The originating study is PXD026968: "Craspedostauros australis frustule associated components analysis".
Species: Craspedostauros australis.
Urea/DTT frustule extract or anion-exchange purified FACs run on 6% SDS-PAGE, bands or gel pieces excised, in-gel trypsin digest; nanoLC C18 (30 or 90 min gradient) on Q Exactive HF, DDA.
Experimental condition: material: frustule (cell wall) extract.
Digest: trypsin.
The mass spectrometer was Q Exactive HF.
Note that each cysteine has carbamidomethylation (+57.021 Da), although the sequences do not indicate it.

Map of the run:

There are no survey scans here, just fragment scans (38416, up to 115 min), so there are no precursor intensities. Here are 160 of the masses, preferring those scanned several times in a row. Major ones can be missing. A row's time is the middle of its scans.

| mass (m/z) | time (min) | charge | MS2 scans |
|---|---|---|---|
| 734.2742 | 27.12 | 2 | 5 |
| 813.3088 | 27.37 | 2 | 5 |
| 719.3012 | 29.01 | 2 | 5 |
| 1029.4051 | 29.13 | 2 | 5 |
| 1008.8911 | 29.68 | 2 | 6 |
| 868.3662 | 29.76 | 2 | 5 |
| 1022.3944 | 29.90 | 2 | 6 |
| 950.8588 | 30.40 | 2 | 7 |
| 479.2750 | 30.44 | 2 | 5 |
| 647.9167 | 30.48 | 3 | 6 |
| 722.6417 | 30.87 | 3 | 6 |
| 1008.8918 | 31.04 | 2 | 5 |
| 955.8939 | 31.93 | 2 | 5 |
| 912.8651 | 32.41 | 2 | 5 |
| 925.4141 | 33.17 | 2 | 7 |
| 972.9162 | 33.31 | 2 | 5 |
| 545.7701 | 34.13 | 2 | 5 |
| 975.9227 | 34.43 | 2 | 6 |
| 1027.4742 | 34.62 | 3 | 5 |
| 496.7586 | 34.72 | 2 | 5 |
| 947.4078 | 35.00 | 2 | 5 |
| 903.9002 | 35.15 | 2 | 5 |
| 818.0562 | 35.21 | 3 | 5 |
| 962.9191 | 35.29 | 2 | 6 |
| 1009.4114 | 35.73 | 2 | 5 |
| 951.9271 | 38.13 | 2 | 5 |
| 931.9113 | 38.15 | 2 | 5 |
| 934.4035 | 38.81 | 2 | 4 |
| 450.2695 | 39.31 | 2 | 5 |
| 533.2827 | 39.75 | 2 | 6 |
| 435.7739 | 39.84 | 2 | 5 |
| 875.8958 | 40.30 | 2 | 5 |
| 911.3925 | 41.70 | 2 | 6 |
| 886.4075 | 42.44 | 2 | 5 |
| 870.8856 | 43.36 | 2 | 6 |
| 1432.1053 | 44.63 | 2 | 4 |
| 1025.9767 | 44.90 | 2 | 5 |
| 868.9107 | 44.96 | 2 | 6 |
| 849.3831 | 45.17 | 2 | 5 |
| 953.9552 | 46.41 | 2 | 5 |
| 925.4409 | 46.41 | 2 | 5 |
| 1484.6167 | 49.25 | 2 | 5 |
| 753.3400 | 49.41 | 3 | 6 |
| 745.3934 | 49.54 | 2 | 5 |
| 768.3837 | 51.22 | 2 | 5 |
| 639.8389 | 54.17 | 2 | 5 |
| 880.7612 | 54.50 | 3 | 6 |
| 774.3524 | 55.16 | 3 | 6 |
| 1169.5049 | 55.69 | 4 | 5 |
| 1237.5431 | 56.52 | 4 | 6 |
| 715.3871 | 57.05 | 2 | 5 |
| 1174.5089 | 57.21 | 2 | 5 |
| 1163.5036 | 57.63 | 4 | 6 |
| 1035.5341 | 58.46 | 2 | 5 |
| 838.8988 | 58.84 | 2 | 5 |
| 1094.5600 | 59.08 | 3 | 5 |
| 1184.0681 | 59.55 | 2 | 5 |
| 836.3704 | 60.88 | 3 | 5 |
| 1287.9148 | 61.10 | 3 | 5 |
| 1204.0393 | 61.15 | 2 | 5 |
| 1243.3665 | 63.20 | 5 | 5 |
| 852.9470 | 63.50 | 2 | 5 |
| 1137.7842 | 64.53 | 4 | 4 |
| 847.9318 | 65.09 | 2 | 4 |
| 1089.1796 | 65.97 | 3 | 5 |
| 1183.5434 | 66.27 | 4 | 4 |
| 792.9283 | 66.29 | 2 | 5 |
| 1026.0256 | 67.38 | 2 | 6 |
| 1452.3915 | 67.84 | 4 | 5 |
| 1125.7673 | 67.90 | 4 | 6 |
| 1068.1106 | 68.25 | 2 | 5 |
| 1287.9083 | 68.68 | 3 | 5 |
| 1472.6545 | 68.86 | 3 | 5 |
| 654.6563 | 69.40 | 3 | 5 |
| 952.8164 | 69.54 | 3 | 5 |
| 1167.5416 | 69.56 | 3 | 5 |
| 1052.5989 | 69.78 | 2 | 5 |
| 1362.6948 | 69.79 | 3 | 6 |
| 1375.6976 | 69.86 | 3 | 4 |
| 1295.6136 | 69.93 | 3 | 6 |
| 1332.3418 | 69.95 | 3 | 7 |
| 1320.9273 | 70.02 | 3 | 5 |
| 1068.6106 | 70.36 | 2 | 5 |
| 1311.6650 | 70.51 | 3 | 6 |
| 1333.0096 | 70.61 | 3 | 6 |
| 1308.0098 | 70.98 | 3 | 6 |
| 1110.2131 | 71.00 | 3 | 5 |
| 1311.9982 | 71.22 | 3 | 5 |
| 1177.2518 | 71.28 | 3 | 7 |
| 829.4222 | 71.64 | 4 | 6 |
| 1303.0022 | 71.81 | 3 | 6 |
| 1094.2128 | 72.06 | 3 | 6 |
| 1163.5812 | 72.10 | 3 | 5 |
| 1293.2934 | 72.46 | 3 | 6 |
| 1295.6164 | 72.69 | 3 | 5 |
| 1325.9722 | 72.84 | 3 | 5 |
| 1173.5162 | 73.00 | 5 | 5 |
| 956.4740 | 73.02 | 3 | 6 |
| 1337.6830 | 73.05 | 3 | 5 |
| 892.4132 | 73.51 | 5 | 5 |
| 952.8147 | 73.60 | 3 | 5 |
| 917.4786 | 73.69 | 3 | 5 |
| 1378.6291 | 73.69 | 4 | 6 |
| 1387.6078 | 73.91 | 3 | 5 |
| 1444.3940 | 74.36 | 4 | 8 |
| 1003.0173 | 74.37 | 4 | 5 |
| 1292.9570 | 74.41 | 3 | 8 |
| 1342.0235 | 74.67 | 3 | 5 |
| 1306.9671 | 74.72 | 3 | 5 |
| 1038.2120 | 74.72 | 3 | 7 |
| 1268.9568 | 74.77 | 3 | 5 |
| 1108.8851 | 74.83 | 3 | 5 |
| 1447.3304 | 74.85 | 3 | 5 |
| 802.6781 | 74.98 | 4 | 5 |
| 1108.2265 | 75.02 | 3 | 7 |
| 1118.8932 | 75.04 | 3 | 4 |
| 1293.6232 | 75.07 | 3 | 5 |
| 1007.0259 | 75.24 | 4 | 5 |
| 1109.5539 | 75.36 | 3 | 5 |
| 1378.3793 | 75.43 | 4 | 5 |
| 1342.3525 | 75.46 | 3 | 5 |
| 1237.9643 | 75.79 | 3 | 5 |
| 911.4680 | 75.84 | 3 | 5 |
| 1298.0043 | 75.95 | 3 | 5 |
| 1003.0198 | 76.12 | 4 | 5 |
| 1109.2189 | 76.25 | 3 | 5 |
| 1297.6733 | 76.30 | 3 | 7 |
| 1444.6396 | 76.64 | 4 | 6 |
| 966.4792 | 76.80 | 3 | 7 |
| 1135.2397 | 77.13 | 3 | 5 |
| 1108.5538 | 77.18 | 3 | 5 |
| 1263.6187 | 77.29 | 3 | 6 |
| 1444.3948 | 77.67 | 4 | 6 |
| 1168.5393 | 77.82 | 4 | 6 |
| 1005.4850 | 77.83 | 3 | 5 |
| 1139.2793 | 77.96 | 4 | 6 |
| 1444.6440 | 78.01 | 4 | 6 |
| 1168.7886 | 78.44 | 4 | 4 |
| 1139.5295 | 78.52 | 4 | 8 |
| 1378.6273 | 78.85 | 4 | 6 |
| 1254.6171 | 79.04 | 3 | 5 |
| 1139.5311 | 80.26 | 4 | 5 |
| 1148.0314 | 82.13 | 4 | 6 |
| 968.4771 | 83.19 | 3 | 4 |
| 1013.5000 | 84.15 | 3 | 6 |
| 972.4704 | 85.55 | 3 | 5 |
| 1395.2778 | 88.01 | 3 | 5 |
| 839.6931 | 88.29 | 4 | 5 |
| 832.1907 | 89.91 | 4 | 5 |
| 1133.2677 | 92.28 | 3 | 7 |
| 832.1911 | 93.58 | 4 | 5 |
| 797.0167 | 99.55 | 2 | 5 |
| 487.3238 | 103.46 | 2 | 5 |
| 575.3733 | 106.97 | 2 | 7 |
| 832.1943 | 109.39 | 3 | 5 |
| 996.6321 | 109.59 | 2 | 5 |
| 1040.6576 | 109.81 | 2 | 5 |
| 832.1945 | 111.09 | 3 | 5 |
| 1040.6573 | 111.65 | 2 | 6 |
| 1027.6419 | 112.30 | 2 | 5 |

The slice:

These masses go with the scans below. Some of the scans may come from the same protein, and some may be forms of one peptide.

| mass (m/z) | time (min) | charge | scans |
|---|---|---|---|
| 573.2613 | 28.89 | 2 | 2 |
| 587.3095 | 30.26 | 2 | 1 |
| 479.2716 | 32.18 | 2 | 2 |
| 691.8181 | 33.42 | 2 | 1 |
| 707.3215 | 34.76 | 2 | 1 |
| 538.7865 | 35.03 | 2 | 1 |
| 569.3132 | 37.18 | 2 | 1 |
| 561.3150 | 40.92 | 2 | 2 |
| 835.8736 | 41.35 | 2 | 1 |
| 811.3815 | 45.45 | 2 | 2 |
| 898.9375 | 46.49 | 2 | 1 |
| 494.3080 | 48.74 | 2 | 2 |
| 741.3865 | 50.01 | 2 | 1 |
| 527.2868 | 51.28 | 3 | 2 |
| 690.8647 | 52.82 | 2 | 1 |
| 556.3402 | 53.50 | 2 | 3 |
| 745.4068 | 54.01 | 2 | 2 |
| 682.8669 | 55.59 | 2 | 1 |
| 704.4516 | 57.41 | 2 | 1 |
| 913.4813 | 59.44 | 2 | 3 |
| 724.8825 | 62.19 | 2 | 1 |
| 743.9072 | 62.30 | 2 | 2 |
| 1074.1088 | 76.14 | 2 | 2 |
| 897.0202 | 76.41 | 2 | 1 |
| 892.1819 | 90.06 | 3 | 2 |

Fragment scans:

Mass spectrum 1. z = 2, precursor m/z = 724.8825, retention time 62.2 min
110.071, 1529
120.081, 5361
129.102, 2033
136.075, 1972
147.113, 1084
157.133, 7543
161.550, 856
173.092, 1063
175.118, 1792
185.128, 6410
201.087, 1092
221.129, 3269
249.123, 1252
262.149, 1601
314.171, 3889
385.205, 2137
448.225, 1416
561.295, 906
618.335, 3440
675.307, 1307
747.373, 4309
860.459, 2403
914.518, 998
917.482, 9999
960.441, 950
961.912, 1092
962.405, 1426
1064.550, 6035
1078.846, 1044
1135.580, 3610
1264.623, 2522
Match: AIEAFGLEGIWSR [secure, 99%]
Peak labels: 175.118 = y1 | 262.149 = y2 | 448.225 = y3 | 618.335 = y5 | 747.373 = y6 | 860.459 = y7 | 917.482 = y8 | 1064.550 = y9 | 1135.580 = y10 | 1264.623 = y11 | 185.128 = b2 | 314.171 = b3 | 385.205 = b4 | 157.133 = a2 | 173.092 = internal EA-CO | 201.087 = internal EA | 120.081 = F immonium

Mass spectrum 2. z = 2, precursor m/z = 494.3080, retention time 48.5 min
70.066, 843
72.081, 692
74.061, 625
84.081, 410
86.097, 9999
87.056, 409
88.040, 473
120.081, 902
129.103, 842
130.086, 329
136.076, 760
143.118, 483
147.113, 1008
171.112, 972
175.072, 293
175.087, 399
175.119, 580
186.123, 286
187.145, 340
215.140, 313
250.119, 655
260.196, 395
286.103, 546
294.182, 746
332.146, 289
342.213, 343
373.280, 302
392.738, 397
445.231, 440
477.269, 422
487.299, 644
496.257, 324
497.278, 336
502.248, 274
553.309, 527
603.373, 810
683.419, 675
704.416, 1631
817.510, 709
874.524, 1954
Match: LGLTTEILK [secure, 99%]
Peak labels: 147.113 = y1 | 260.196 = y2 | 373.280 = y3 | 603.373 = y5 | 704.416 = y6 | 817.510 = y7 | 874.524 = y8 | 171.112 = b2 | 129.103 = y1-H2O | 130.086 = y1-NH3 | 143.118 = a2 | 187.145 = internal LT-CO | 215.140 = internal LT | 332.146 = internal TTE | 445.231 = internal LTTE | 74.061 = T immonium | 84.081 = K-NH3 immonium | 86.097 = L/I immonium

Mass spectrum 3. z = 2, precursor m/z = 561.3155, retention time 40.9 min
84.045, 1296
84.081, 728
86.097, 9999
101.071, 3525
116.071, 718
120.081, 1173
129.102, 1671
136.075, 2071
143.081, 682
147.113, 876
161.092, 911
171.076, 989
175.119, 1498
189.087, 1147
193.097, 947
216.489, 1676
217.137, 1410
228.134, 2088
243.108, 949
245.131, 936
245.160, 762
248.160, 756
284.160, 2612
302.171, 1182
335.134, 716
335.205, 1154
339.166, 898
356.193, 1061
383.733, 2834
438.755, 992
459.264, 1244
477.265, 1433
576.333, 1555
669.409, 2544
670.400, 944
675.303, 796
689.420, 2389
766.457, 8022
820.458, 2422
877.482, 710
Match: STIMIVTQTK [secure, 99%]
Peak labels: 147.113 = y1 | 248.160 = y2 | 477.265 = y4 | 576.333 = y5 | 689.420 = y6 | 820.458 = y7 | 189.087 = b2 | 302.171 = b3 | 129.102 = y1-H2O | 171.076 = b2-H2O | 284.160 = b3-H2O | 161.092 = a2 | 459.264 = internal TIMI | 84.045 = Q-NH3 immonium | 84.081 = K-NH3 immonium | 86.097 = L/I immonium | 101.071 = Q immonium

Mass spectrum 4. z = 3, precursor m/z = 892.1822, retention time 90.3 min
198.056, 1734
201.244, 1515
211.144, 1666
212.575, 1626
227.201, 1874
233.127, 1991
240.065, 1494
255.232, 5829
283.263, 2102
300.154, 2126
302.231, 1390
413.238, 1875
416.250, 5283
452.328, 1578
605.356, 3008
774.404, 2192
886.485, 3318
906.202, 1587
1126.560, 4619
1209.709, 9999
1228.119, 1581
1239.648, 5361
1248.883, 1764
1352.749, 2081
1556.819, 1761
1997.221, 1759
Match: DAIIVQNKDELIIPLLLDELPTAK [probable, 90%]
Peak labels: 416.250 = y4 | 886.485 = y8 | 1209.709 = y11 | 605.356 = y11++ | 300.154 = b3 | 413.238 = b4 | 1126.560 = b10 | 1239.648 = b11 | 1352.749 = b12 | 211.144 = internal IP

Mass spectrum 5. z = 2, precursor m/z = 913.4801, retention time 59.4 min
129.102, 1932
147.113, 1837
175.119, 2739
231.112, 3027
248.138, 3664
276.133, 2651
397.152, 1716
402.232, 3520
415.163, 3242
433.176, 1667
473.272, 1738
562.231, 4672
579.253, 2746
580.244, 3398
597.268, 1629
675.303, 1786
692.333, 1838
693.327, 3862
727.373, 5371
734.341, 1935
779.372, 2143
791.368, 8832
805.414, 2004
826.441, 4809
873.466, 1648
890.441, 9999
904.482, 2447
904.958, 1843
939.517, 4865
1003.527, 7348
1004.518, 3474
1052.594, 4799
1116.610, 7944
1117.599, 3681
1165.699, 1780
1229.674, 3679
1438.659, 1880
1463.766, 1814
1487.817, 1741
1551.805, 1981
Match: QFSSFILIVGNM[Oxidation]AGPTK [secure, 99%]
Peak labels: 147.113 = y1 | 402.232 = y4 | 473.272 = y5 | 734.341 = y7 | 791.368 = y8 | 890.441 = y9 | 1003.527 = y10 | 1116.610 = y11 | 1229.674 = y12 | 1463.766 = y14 | 276.133 = b2 | 597.268 = b5 | 129.102 = y1-H2O | 727.373 = y8-CH4SO | 826.441 = y9-CH4SO | 1165.699 = y12-CH4SO | 433.176 = b4-NH3 | 579.253 = b5-H2O | 580.244 = b5-NH3 | 692.333 = b6-H2O | 693.327 = b6-NH3 | 805.414 = b7-H2O | 248.138 = a2 | 904.482 = prec-H2O++ | 904.958 = prec-NH3++

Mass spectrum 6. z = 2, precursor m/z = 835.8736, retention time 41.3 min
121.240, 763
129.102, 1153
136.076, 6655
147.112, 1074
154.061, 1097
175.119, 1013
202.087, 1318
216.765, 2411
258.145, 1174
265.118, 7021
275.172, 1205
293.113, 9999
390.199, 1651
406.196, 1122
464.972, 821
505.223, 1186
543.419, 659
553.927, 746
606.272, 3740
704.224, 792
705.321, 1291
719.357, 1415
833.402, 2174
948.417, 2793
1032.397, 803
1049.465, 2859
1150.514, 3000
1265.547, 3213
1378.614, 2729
Match: YELDTTDNITDDQK [secure, 99%]
Peak labels: 147.112 = y1 | 275.172 = y2 | 390.199 = y3 | 505.223 = y4 | 606.272 = y5 | 719.357 = y6 | 833.402 = y7 | 948.417 = y8 | 1049.465 = y9 | 1150.514 = y10 | 1265.547 = y11 | 1378.614 = y12 | 293.113 = b2 | 406.196 = b3 | 129.102 = y1-H2O | 258.145 = y2-NH3 | 705.321 = b6-H2O | 265.118 = a2 | 136.076 = Y immonium

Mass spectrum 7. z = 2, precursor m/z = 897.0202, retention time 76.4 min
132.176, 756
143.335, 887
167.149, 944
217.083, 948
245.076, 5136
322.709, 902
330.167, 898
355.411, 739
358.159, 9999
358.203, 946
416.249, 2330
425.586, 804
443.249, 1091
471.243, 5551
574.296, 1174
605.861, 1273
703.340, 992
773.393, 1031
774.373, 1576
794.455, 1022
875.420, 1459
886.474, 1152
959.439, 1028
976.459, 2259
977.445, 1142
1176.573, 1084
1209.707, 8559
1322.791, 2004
Relative to scan 4, this peptide measures about 881.50 Da lighter. Shared peaks include scan 4's y4, y8 and y11. Moved by the same mass: that scan's b12 to 471.243 (b4 here).
Match: DELIIPLLLDELPTAK [secure, 99%]
Peak labels: 416.249 = y4 | 773.393 = y7 | 886.474 = y8 | 1209.707 = y11 | 1322.791 = y12 | 245.076 = b2 | 358.159 = b3 | 471.243 = b4 | 794.455 = b7 | 217.083 = a2 | 330.167 = a3 | 443.249 = a4

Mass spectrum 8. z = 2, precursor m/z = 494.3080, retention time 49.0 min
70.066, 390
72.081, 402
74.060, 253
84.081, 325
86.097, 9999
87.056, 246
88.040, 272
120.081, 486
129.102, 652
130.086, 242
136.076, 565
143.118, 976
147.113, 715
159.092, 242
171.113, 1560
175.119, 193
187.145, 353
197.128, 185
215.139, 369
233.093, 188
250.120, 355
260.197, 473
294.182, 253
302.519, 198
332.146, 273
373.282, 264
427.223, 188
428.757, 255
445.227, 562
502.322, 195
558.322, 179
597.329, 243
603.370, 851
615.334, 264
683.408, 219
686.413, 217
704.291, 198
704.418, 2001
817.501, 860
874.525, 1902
Same precursor as scan 2. Shared peaks include scan 2's b2, y1, y2, y3, y5, y6, y7 and y8.
Match: LGLTTEILK [secure, 99%]
Peak labels: 147.113 = y1 | 260.197 = y2 | 373.282 = y3 | 502.322 = y4 | 603.370 = y5 | 704.418 = y6 | 817.501 = y7 | 874.525 = y8 | 171.113 = b2 | 615.334 = b6 | 129.102 = y1-H2O | 130.086 = y1-NH3 | 686.413 = y6-H2O | 428.757 = y8-H2O++ | 597.329 = b6-H2O | 143.118 = a2 | 187.145 = internal LT-CO | 197.128 = internal LT-H2O | 215.139 = internal LT | 332.146 = internal TTE | 445.227 = internal LTTE | 74.060 = T immonium | 84.081 = K-NH3 immonium | 86.097 = L/I immonium

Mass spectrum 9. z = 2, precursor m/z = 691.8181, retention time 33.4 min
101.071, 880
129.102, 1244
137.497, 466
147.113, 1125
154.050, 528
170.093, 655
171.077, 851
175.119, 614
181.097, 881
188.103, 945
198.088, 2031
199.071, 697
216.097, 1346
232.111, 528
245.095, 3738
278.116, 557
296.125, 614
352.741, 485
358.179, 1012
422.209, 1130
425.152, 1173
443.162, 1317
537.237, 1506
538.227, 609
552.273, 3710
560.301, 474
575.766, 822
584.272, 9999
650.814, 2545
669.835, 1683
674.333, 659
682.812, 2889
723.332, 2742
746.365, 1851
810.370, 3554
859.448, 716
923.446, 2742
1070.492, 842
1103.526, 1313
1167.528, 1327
Match: QSPM[Oxidation]LSSVDM[Oxidation]QK [secure, 99%]
Peak labels: 147.113 = y1 | 422.209 = y3 | 537.237 = y4 | 723.332 = y6 | 810.370 = y7 | 923.446 = y8 | 1070.492 = y9 | 1167.528 = y10 | 584.272 = y10++ | 216.097 = b2 | 129.102 = y1-H2O | 746.365 = y7-CH4SO | 859.448 = y8-CH4SO | 552.273 = y10-CH4SO++ | 575.766 = y10-NH3++ | 198.088 = b2-H2O | 199.071 = b2-NH3 | 296.125 = b3-NH3 | 443.162 = b4-NH3 | 101.071 = a1 | 188.103 = a2 | 682.812 = prec-H2O++ | 245.095 = internal PM[Oxidation] | 358.179 = internal PM[Oxidation]L

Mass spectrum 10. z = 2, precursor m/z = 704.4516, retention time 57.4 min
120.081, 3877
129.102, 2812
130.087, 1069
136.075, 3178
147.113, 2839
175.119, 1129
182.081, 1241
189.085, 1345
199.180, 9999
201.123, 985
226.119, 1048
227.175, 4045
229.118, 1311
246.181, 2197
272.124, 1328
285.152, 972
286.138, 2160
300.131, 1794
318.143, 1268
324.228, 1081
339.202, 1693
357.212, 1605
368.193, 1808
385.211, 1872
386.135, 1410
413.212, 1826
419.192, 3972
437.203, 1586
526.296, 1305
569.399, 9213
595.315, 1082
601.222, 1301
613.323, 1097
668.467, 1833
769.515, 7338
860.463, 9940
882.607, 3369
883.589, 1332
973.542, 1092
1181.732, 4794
Match: LLGGGQITVPIIVK [secure, 99%]
Peak labels: 147.113 = y1 | 246.181 = y2 | 569.399 = y5 | 668.467 = y6 | 769.515 = y7 | 882.607 = y8 | 1181.732 = y12 | 227.175 = b2 | 526.296 = b6 | 129.102 = y1-H2O | 130.087 = y1-NH3 | 199.180 = a2 | 201.123 = internal TV | 300.131 = internal GGGQ | 324.228 = internal PII

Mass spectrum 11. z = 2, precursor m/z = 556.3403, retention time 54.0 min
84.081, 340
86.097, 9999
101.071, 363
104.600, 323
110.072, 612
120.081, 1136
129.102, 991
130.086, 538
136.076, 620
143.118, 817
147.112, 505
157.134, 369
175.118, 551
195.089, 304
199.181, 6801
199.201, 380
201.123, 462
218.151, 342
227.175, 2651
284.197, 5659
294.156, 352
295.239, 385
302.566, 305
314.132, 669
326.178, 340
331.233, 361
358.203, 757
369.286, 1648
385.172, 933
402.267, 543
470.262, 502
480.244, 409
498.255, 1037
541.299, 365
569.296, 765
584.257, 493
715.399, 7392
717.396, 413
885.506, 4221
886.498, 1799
Match: LLGLPTDALAK [secure, 99%]
Peak labels: 147.112 = y1 | 218.151 = y2 | 331.233 = y3 | 402.267 = y4 | 715.399 = y7 | 358.203 = y7++ | 885.506 = y9 | 227.175 = b2 | 284.197 = b3 | 129.102 = y1-H2O | 130.086 = y1-NH3 | 201.123 = y2-NH3 | 199.181 = a2 | 314.132 = internal PTD | 385.172 = internal PTDA | 498.255 = internal PTDAL | 569.296 = internal PTDALA | 84.081 = K-NH3 immonium | 86.097 = L/I immonium

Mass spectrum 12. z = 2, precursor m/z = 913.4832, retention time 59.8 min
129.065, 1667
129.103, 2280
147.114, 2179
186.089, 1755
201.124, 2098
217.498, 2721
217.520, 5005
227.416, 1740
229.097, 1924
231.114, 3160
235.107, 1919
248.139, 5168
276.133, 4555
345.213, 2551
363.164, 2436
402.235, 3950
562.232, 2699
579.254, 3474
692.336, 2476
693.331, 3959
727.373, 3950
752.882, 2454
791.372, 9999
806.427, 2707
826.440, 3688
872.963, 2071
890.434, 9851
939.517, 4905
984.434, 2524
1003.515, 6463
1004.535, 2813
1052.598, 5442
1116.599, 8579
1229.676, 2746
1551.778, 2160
The same precursor as scan 5 and at about the same time. The peaks in common include that scan's b2, y1, y4, y8, y9, y10, y11 and y12.
Match: QFSSFILIVGNM[Oxidation]AGPTK [secure, 99%]
Peak labels: 147.114 = y1 | 345.213 = y3 | 402.235 = y4 | 791.372 = y8 | 890.434 = y9 | 1003.515 = y10 | 1116.599 = y11 | 1229.676 = y12 | 276.133 = b2 | 363.164 = b3 | 129.103 = y1-H2O | 727.373 = y8-CH4SO | 826.440 = y9-CH4SO | 939.517 = y10-CH4SO | 1052.598 = y11-CH4SO | 579.254 = b5-H2O | 692.336 = b6-H2O | 693.331 = b6-NH3 | 248.139 = a2 | 129.065 = internal AG | 235.107 = internal FS

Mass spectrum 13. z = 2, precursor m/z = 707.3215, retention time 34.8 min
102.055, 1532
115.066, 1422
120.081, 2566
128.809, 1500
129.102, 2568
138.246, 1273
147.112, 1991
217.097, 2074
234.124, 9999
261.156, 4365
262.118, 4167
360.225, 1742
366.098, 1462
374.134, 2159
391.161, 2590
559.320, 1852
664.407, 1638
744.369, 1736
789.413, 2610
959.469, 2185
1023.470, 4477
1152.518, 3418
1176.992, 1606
Match: NFESM[Oxidation]TEAQVNK [secure, 99%]
Peak labels: 147.112 = y1 | 261.156 = y2 | 360.225 = y3 | 559.320 = y5 | 789.413 = y7 | 1023.470 = y9 | 1152.518 = y10 | 262.118 = b2 | 391.161 = b3 | 129.102 = y1-H2O | 374.134 = b3-NH3 | 234.124 = a2 | 102.055 = E immonium | 120.081 = F immonium

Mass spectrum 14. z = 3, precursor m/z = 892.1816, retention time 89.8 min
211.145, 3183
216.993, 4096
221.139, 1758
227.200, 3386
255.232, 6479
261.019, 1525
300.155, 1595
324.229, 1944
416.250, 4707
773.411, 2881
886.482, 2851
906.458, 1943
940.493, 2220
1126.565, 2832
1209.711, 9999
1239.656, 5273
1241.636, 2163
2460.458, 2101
Same precursor as scan 4. The peaks in common include that scan's b3, b10, b11, y4, y8 and y11.
Match: DAIIVQNKDELIIPLLLDELPTAK [probable, 90%]
Peak labels: 416.250 = y4 | 773.411 = y7 | 886.482 = y8 | 1209.711 = y11 | 300.155 = b3 | 1126.565 = b10 | 1239.656 = b11 | 211.145 = internal IP | 324.229 = internal IIP

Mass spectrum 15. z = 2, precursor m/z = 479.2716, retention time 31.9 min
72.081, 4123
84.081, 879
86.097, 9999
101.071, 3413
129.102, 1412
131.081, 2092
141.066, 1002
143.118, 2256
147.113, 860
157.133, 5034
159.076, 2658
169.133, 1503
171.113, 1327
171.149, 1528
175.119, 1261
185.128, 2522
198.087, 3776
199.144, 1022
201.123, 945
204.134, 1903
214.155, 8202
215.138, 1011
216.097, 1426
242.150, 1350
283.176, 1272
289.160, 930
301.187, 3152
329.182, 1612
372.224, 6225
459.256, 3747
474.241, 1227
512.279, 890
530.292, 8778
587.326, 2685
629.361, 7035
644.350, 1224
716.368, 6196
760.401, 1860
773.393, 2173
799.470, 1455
Match: GTGLVASPAGK [secure, 99%]
Peak labels: 147.113 = y1 | 204.134 = y2 | 372.224 = y4 | 459.256 = y5 | 530.292 = y6 | 629.361 = y7 | 799.470 = y9 | 159.076 = b2 | 216.097 = b3 | 329.182 = b4 | 129.102 = y1-H2O | 512.279 = y6-H2O | 141.066 = b2-H2O | 198.087 = b3-H2O | 131.081 = a2 | 301.187 = a4 | 143.118 = internal GL-CO | 171.113 = internal GL | 72.081 = V immonium | 84.081 = K-NH3 immonium | 86.097 = L/I immonium

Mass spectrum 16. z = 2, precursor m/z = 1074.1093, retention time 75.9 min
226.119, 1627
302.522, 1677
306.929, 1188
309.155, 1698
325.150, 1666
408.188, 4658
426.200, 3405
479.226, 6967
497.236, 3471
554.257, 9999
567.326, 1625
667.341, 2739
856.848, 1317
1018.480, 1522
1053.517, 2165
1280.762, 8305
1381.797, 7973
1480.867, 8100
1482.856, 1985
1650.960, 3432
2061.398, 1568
Match: not identified

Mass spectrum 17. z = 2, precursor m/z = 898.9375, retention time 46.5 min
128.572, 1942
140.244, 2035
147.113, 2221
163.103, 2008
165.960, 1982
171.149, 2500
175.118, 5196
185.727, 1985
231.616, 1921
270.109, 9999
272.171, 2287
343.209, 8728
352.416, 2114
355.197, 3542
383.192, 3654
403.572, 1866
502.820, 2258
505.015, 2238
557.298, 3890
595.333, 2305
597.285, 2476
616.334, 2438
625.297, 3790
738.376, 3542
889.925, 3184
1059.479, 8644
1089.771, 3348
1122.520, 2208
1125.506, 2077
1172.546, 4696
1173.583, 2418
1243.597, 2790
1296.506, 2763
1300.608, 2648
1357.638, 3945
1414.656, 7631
Match: PGDLGGGAICVQDVDAPR [secure, 99%]
Peak labels: 175.118 = y1 | 272.171 = y2 | 343.209 = y3 | 557.298 = y5 | 1059.479 = y9 | 1243.597 = y11 | 1300.608 = y12 | 1357.638 = y13 | 1414.656 = y14 | 270.109 = b3 | 383.192 = b4 | 625.297 = b8 | 738.376 = b9 | 355.197 = a4 | 889.925 = prec-H2O++

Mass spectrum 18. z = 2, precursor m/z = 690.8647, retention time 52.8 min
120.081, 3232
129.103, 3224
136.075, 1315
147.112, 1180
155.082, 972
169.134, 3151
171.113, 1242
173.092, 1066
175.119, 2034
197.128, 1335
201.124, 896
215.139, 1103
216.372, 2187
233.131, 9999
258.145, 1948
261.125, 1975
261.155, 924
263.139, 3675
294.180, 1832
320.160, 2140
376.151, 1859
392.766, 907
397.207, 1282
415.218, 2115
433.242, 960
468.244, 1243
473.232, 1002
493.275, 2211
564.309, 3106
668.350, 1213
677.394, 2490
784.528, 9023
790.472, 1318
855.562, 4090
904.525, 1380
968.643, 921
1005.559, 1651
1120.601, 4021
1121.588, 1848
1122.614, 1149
Match: M[Oxidation]IDTNLLAAQFK [secure, 99%]
Peak labels: 147.112 = y1 | 294.180 = y2 | 493.275 = y4 | 564.309 = y5 | 677.394 = y6 | 790.472 = y7 | 904.525 = y8 | 1005.559 = y9 | 1120.601 = y10 | 261.125 = b2 | 376.151 = b3 | 129.103 = y1-H2O | 197.128 = b2-CH4SO | 233.131 = a2 | 120.081 = F immonium

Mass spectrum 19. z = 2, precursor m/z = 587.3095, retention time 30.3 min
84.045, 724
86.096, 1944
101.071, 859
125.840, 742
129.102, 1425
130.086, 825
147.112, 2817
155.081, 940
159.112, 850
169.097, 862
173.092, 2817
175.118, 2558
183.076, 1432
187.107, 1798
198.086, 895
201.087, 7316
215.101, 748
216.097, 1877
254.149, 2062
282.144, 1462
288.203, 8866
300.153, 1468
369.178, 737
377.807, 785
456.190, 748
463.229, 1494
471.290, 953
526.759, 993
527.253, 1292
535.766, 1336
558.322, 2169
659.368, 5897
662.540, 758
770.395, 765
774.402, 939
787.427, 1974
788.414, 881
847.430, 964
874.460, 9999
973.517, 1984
Match: EAVSQTSGGPIK [secure, 99%]
Peak labels: 147.112 = y1 | 471.290 = y5 | 558.322 = y6 | 659.368 = y7 | 787.427 = y8 | 874.460 = y9 | 973.517 = y10 | 201.087 = b2 | 300.153 = b3 | 129.102 = y1-H2O | 130.086 = y1-NH3 | 770.395 = y8-NH3 | 183.076 = b2-H2O | 282.144 = b3-H2O | 369.178 = b4-H2O | 173.092 = a2 | 155.081 = internal GP | 159.112 = internal VS-CO | 169.097 = internal VS-H2O | 187.107 = internal VS | 198.086 = internal SQ-H2O | 216.097 = internal SQ | 84.045 = E-H2O immonium | 86.096 = L/I immonium | 101.071 = Q immonium

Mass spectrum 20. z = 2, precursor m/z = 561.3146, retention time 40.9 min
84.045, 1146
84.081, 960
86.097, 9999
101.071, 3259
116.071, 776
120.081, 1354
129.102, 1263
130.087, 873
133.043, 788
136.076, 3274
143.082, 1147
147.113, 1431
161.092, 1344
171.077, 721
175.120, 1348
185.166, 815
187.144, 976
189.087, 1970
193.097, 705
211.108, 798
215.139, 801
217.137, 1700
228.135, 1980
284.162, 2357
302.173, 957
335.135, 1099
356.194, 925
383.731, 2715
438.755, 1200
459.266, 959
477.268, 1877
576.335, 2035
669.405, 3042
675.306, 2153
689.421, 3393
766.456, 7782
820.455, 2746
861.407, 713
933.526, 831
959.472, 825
The same precursor as scan 3 and at about the same time. Shared peaks include that scan's b2, b3, y1, y4, y5, y6 and y7.
Match: STIMIVTQTK [secure, 99%]
Peak labels: 147.113 = y1 | 477.268 = y4 | 576.335 = y5 | 689.421 = y6 | 820.455 = y7 | 189.087 = b2 | 302.173 = b3 | 129.102 = y1-H2O | 130.087 = y1-NH3 | 171.077 = b2-H2O | 284.162 = b3-H2O | 161.092 = a2 | 187.144 = internal TI-CO | 215.139 = internal TI | 459.266 = internal TIMI | 84.045 = Q-NH3 immonium | 84.081 = K-NH3 immonium | 86.097 = L/I immonium | 101.071 = Q immonium

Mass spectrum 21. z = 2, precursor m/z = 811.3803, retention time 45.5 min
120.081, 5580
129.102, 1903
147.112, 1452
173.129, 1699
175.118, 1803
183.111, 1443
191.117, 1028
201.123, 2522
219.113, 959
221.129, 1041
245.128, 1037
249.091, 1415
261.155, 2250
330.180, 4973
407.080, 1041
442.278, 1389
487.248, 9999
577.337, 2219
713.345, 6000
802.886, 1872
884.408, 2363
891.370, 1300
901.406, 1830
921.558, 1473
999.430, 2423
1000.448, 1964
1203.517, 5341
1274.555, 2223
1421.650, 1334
Match: VTFAGFDGNPEPENK [secure, 99%]
Peak labels: 147.112 = y1 | 261.155 = y2 | 487.248 = y4 | 713.345 = y6 | 884.408 = y8 | 999.430 = y9 | 1203.517 = y11 | 1274.555 = y12 | 201.123 = b2 | 129.102 = y1-H2O | 183.111 = b2-H2O | 330.180 = b3-H2O | 173.129 = a2 | 191.117 = internal FA-CO | 219.113 = internal FA | 120.081 = F immonium

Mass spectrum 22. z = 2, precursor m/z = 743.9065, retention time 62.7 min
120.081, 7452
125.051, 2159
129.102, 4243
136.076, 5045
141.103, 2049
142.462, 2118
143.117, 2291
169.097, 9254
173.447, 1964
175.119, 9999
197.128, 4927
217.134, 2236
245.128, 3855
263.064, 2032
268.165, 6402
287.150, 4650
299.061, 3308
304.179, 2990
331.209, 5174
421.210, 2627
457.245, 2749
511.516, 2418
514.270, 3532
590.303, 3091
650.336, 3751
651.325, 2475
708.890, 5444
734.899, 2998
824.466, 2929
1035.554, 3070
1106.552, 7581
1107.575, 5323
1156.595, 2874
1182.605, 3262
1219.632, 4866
Match: APVIDLVQHGYFK [probable, 85%]
Peak labels: 457.245 = y3 | 514.270 = y4 | 651.325 = y5 | 1106.552 = y9 | 1219.632 = y10 | 169.097 = b2 | 268.165 = b3 | 129.102 = y1-H2O | 141.103 = a2 | 734.899 = prec-H2O++ | 120.081 = F immonium | 136.076 = Y immonium

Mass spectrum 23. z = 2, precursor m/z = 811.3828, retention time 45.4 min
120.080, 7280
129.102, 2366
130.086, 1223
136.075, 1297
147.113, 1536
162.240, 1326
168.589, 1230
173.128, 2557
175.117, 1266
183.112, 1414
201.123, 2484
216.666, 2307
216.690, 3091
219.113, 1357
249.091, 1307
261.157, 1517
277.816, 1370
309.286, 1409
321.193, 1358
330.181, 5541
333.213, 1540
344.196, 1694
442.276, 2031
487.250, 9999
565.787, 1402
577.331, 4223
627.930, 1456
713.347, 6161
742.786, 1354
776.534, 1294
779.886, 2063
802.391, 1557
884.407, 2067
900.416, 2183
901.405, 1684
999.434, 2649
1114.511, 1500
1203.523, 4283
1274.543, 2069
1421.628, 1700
Same precursor as scan 21 and at about the same time. The peaks in common include scan 21's b2, y1, y2, y4, y6, y8, y9 and y11.
Match: VTFAGFDGNPEPENK [secure, 99%]
Peak labels: 147.113 = y1 | 261.157 = y2 | 487.250 = y4 | 713.347 = y6 | 884.407 = y8 | 999.434 = y9 | 1203.523 = y11 | 1421.628 = y13 | 201.123 = b2 | 129.102 = y1-H2O | 130.086 = y1-NH3 | 183.112 = b2-H2O | 330.181 = b3-H2O | 173.128 = a2 | 219.113 = internal FA | 120.080 = F immonium

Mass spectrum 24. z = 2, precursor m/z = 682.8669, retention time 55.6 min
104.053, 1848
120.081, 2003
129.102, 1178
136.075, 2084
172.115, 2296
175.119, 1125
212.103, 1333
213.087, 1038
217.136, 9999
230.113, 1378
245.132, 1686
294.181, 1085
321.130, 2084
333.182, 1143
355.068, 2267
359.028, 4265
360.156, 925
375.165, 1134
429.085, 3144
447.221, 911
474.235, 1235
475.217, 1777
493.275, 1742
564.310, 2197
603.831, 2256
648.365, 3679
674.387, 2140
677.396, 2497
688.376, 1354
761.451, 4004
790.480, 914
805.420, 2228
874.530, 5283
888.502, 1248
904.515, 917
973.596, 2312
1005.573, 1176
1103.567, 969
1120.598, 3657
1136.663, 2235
Compared with scan 18, this peptide measures about 16.00 Da lighter. The peaks in common include scan 18's y2, y4, y5, y6, y7, y8, y9 and y10. Moved by the same mass: scan 18's b2 to 245.132, b3 to 360.156.
Match: MIDTNLLAAQFK [secure, 99%]
Peak labels: 294.181 = y2 | 493.275 = y4 | 564.310 = y5 | 677.396 = y6 | 790.480 = y7 | 904.515 = y8 | 1005.573 = y9 | 1120.598 = y10 | 245.132 = b2 | 360.156 = b3 | 129.102 = y1-H2O | 1103.567 = y10-NH3 | 217.136 = a2 | 104.053 = M immonium | 120.081 = F immonium

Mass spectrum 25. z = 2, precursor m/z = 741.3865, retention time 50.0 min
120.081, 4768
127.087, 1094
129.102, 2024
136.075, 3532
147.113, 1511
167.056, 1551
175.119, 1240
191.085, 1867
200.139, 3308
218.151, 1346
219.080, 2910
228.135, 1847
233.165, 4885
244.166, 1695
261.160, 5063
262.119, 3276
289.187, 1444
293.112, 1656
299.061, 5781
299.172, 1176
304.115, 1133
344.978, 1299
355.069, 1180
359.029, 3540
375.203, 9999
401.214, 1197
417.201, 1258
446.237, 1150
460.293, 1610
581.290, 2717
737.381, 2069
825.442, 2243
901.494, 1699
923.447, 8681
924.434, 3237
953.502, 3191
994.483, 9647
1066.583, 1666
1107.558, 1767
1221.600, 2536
Match: IFNIAGEGVYEAAK [secure, 99%]
Peak labels: 147.113 = y1 | 218.151 = y2 | 289.187 = y3 | 581.290 = y5 | 737.381 = y7 | 923.447 = y9 | 994.483 = y10 | 1107.558 = y11 | 1221.600 = y12 | 261.160 = b2 | 375.203 = b3 | 129.102 = y1-H2O | 200.139 = y2-H2O | 233.165 = a2 | 228.135 = internal NI | 262.119 = internal FN | 293.112 = internal YE | 299.172 = internal NIA | 446.237 = internal FNIA | 120.081 = F immonium | 136.075 = Y immonium

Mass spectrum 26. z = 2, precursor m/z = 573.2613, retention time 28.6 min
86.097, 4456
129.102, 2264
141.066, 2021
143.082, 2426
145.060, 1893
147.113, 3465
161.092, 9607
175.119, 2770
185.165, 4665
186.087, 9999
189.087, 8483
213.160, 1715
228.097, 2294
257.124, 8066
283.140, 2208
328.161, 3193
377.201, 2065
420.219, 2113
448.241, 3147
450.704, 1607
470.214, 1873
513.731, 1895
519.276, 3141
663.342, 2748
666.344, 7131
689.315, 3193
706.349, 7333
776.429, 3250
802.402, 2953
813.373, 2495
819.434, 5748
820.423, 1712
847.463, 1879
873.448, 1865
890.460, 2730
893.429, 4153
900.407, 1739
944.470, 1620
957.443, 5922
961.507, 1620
Match: TSGSM[Oxidation]FAATEK [secure, 99%]
Peak labels: 147.113 = y1 | 377.201 = y3 | 448.241 = y4 | 519.276 = y5 | 666.344 = y6 | 813.373 = y7 | 900.407 = y8 | 450.704 = y8++ | 957.443 = y9 | 189.087 = b2 | 129.102 = y1-H2O | 893.429 = y9-CH4SO | 470.214 = y9-H2O++ | 513.731 = y10-H2O++ | 228.097 = b3-H2O | 161.092 = a2

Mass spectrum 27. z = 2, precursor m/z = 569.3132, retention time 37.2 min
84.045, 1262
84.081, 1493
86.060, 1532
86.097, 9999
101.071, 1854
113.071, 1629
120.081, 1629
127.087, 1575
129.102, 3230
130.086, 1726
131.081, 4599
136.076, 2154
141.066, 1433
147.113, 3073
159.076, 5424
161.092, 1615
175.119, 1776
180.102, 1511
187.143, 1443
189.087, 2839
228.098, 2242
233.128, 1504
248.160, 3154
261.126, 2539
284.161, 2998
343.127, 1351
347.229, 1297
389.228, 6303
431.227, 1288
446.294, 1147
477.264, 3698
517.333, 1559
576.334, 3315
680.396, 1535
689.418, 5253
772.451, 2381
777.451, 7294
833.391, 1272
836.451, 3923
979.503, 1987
Against scan 3, this peptide measures about 16.00 Da heavier. The peaks in common include that scan's b2, y1, y2, y4, y5 and y6. Moved by the same mass: that scan's y7 to 836.451.
Match: STIM[Oxidation]IVTQTK [secure, 99%]
Peak labels: 147.113 = y1 | 248.160 = y2 | 477.264 = y4 | 576.334 = y5 | 689.418 = y6 | 836.451 = y7 | 189.087 = b2 | 129.102 = y1-H2O | 130.086 = y1-NH3 | 772.451 = y7-CH4SO | 284.161 = b3-H2O | 161.092 = a2 | 84.045 = Q-NH3 immonium | 84.081 = K-NH3 immonium | 86.097 = L/I immonium | 101.071 = Q immonium

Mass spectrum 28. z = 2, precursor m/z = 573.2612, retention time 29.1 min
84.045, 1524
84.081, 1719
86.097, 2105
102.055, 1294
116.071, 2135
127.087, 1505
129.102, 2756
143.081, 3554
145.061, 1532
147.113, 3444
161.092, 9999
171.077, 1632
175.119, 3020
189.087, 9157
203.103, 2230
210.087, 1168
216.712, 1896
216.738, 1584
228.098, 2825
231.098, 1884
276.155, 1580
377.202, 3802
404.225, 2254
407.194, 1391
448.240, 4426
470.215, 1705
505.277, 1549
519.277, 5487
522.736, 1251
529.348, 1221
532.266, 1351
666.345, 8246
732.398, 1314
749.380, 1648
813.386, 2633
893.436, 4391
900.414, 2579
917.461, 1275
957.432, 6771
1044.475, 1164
The same precursor as scan 26. Recurring here: scan 26's y1, y3, y4, y5, y6, y7, y8 and y9.
Match: TSGSM[Oxidation]FAATEK [secure, 99%]
Peak labels: 147.113 = y1 | 276.155 = y2 | 377.202 = y3 | 448.240 = y4 | 519.277 = y5 | 666.345 = y6 | 813.386 = y7 | 407.194 = y7++ | 900.414 = y8 | 957.432 = y9 | 1044.475 = y10 | 522.736 = y10++ | 189.087 = b2 | 129.102 = y1-H2O | 749.380 = y7-CH4SO | 893.436 = y9-CH4SO | 470.215 = y9-H2O++ | 171.077 = b2-H2O | 228.098 = b3-H2O | 161.092 = a2 | 143.081 = internal AA | 145.061 = internal SG | 203.103 = internal TE-CO | 231.098 = internal TE | 84.045 = E-H2O immonium | 84.081 = K-NH3 immonium | 102.055 = E immonium

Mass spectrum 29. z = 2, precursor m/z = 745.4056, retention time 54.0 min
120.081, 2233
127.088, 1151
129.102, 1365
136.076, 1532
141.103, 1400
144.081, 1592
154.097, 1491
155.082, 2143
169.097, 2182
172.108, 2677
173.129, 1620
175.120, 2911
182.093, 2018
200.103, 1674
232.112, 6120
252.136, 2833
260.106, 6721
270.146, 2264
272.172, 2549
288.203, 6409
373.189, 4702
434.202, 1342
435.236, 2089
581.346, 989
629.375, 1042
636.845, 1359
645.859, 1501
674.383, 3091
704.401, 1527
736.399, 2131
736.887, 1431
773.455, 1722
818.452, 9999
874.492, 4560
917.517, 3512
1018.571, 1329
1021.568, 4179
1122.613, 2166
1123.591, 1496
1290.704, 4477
Match: QAPATFTVSALDIR [secure, 99%]
Peak labels: 175.120 = y1 | 288.203 = y2 | 674.383 = y6 | 773.455 = y7 | 874.492 = y8 | 1021.568 = y9 | 1122.613 = y10 | 1290.704 = y12 | 645.859 = y12++ | 200.103 = b2 | 636.845 = y12-H2O++ | 182.093 = b2-H2O | 172.108 = a2 | 736.399 = prec-H2O++ | 736.887 = prec-NH3++ | 141.103 = internal AP-CO | 169.097 = internal AP | 252.136 = internal PAT-H2O | 270.146 = internal PAT | 120.081 = F immonium

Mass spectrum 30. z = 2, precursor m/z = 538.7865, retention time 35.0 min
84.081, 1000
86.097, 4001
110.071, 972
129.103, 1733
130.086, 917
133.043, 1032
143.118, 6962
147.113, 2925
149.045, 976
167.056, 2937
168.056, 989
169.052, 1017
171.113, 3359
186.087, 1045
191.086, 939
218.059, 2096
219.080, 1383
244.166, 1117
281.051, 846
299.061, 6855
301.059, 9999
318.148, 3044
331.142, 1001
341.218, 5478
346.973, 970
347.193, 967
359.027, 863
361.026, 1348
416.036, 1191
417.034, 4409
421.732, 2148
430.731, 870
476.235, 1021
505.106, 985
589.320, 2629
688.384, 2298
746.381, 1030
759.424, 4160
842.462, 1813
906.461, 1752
Match: AVM[Oxidation]AVIEAEK [secure, 99%]
Peak labels: 147.113 = y1 | 347.193 = y3 | 476.235 = y4 | 589.320 = y5 | 688.384 = y6 | 759.424 = y7 | 906.461 = y8 | 171.113 = b2 | 318.148 = b3 | 129.103 = y1-H2O | 130.086 = y1-NH3 | 842.462 = y8-CH4SO | 143.118 = a2 | 84.081 = K-NH3 immonium | 86.097 = L/I immonium

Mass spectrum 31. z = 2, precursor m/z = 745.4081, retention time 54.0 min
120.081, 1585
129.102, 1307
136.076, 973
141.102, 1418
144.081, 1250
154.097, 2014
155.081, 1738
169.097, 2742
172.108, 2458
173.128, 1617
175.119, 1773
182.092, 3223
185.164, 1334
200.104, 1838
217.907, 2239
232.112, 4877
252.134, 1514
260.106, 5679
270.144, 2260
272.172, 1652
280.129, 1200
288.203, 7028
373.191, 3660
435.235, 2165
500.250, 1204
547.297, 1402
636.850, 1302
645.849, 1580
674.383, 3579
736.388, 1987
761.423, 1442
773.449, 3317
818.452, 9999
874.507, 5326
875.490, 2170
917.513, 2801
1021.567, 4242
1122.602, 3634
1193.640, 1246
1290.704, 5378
Same precursor as scan 29 and at about the same time. Shared peaks include that scan's y2, y6, y7, y8, y9, y10, y12 and y12++.
Match: QAPATFTVSALDIR [secure, 99%]
Peak labels: 175.119 = y1 | 288.203 = y2 | 674.383 = y6 | 773.449 = y7 | 874.507 = y8 | 1021.567 = y9 | 1122.602 = y10 | 1193.640 = y11 | 1290.704 = y12 | 645.849 = y12++ | 200.104 = b2 | 636.850 = y12-H2O++ | 182.092 = b2-H2O | 280.129 = b3-NH3 | 172.108 = a2 | 736.388 = prec-H2O++ | 141.102 = internal AP-CO | 169.097 = internal AP | 252.134 = internal PAT-H2O | 270.144 = internal PAT | 120.081 = F immonium

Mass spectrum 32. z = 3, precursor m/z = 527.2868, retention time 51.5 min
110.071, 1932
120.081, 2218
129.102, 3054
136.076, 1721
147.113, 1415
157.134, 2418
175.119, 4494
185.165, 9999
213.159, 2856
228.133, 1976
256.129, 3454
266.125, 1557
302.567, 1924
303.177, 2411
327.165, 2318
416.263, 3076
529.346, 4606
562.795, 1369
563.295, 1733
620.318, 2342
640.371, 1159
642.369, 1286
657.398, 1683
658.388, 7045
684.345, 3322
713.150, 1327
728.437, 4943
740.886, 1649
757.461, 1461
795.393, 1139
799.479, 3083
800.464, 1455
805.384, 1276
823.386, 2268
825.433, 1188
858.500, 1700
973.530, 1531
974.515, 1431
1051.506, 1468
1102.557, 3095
Match: VIGAHEDTVELLQR [secure, 99%]
Peak labels: 175.119 = y1 | 303.177 = y2 | 416.263 = y3 | 529.346 = y4 | 658.388 = y5 | 757.461 = y6 | 858.500 = y7 | 973.530 = y8 | 1102.557 = y9 | 620.318 = y10++ | 684.345 = y12++ | 740.886 = y13++ | 213.159 = b2 | 823.386 = b8 | 1051.506 = b10 | 640.371 = y5-H2O | 805.384 = b8-H2O | 185.165 = a2 | 795.393 = a8 | 266.125 = internal GAH | 110.071 = H immonium

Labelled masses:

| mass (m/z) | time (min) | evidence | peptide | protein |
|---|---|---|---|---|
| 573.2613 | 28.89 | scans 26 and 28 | TSGSM[Oxidation]FAATEK | Uncharacterized protein (A0A7R9WVT8) |
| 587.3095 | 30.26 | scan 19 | EAVSQTSGGPIK | tRNA-binding domain-containing protein (A0A7R9ZR76) |
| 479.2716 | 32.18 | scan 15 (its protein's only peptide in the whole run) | GTGLVASPAGK | Small ribosomal subunit protein uS5 (A0A7R9ZIS2) (rests on one peptide) |
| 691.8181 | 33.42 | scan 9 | QSPM[Oxidation]LSSVDM[Oxidation]QK | Uncharacterized protein (A0A7R9WVT8) |
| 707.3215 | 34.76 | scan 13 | NFESM[Oxidation]TEAQVNK | Uncharacterized protein (A0A7R9WXS0) |
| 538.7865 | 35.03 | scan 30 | AVM[Oxidation]AVIEAEK | Uncharacterized protein (A0A7R9WVT8) |
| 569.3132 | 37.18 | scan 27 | STIM[Oxidation]IVTQTK | Uncharacterized protein (A0A7R9WVT8) |
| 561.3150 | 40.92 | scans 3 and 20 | STIMIVTQTK | Uncharacterized protein (A0A7R9WVT8) |
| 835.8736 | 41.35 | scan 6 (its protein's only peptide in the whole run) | YELDTTDNITDDQK | Uncharacterized protein (A0A7R9WWM8) (rests on one peptide) |
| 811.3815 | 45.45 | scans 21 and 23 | VTFAGFDGNPEPENK | tRNA-binding domain-containing protein (A0A7R9ZR76) |
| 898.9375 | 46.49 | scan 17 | PGDLGGGAICVQDVDAPR | Coenzyme Q-binding protein COQ10 START domain-containing protein (A0A7R9WQF3) |
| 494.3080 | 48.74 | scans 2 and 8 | LGLTTEILK | Uncharacterized protein (A0A7R9WVT8) |
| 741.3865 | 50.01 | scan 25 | IFNIAGEGVYEAAK | Large ribosomal subunit protein uL15/eL18 domain-containing protein (A0A6T6EAN7) |
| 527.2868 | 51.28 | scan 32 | VIGAHEDTVELLQR | Thiamine pyrimidine synthase (A0A7S0F5U0) |
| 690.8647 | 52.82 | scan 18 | M[Oxidation]IDTNLLAAQFK | Uncharacterized protein (A0A7R9WVT8) |
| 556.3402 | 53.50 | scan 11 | LLGLPTDALAK | Uncharacterized protein (A0A7R9WVT8) |
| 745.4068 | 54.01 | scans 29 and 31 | QAPATFTVSALDIR | tRNA-binding domain-containing protein (A0A7R9ZR76) |
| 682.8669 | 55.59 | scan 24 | MIDTNLLAAQFK | Uncharacterized protein (A0A7R9WVT8) |
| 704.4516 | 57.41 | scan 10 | LLGGGQITVPIIVK | Large ribosomal subunit protein uL15/eL18 domain-containing protein (A0A6T6EAN7) |
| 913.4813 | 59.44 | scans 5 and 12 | QFSSFILIVGNM[Oxidation]AGPTK | Uncharacterized protein (A0A7R9WVT8) |
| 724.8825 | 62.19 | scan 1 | AIEAFGLEGIWSR | ABC transporter domain-containing protein (A0A7R9WQS0) |
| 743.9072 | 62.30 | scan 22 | APVIDLVQHGYFK | Large ribosomal subunit protein uL15/eL18 domain-containing protein (A0A6T6EAN7) |
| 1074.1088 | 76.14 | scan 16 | not assigned | - |
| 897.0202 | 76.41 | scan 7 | DELIIPLLLDELPTAK | Uncharacterized protein (A0A7R9WVT8) |
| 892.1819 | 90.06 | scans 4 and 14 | DAIIVQNKDELIIPLLLDELPTAK | Uncharacterized protein (A0A7R9WVT8) |

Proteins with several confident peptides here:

- Scans 2, 3, 4, 5, 7, 8, 9, 11, 12, 14, 18, 20, 24, 26, 27, 28 and 30: 10 peptides of Uncharacterized protein (CAUS1442_LOCUS8362, A0A7R9WVT8). These scans cover residues 67-75, 117-127, 170-179, 202-213, 347-358, 538-554, 559-582, 626-636 and 681-690 of its 711 residues.
- Scans 10, 22 and 25: 3 peptides of Large ribosomal subunit protein uL15/eL18 domain-containing protein (CAUS1442_LOCUS1465, A0A6T6EAN7). These scans cover residues 78-91 and 97-123 of its 146 residues.
- Scans 19, 21, 23, 29 and 31: 3 peptides of tRNA-binding domain-containing protein (CAUS1442_LOCUS13093, A0A7R9ZR76). These scans cover residues 41-54, 149-163 and 189-200 of its 211 residues.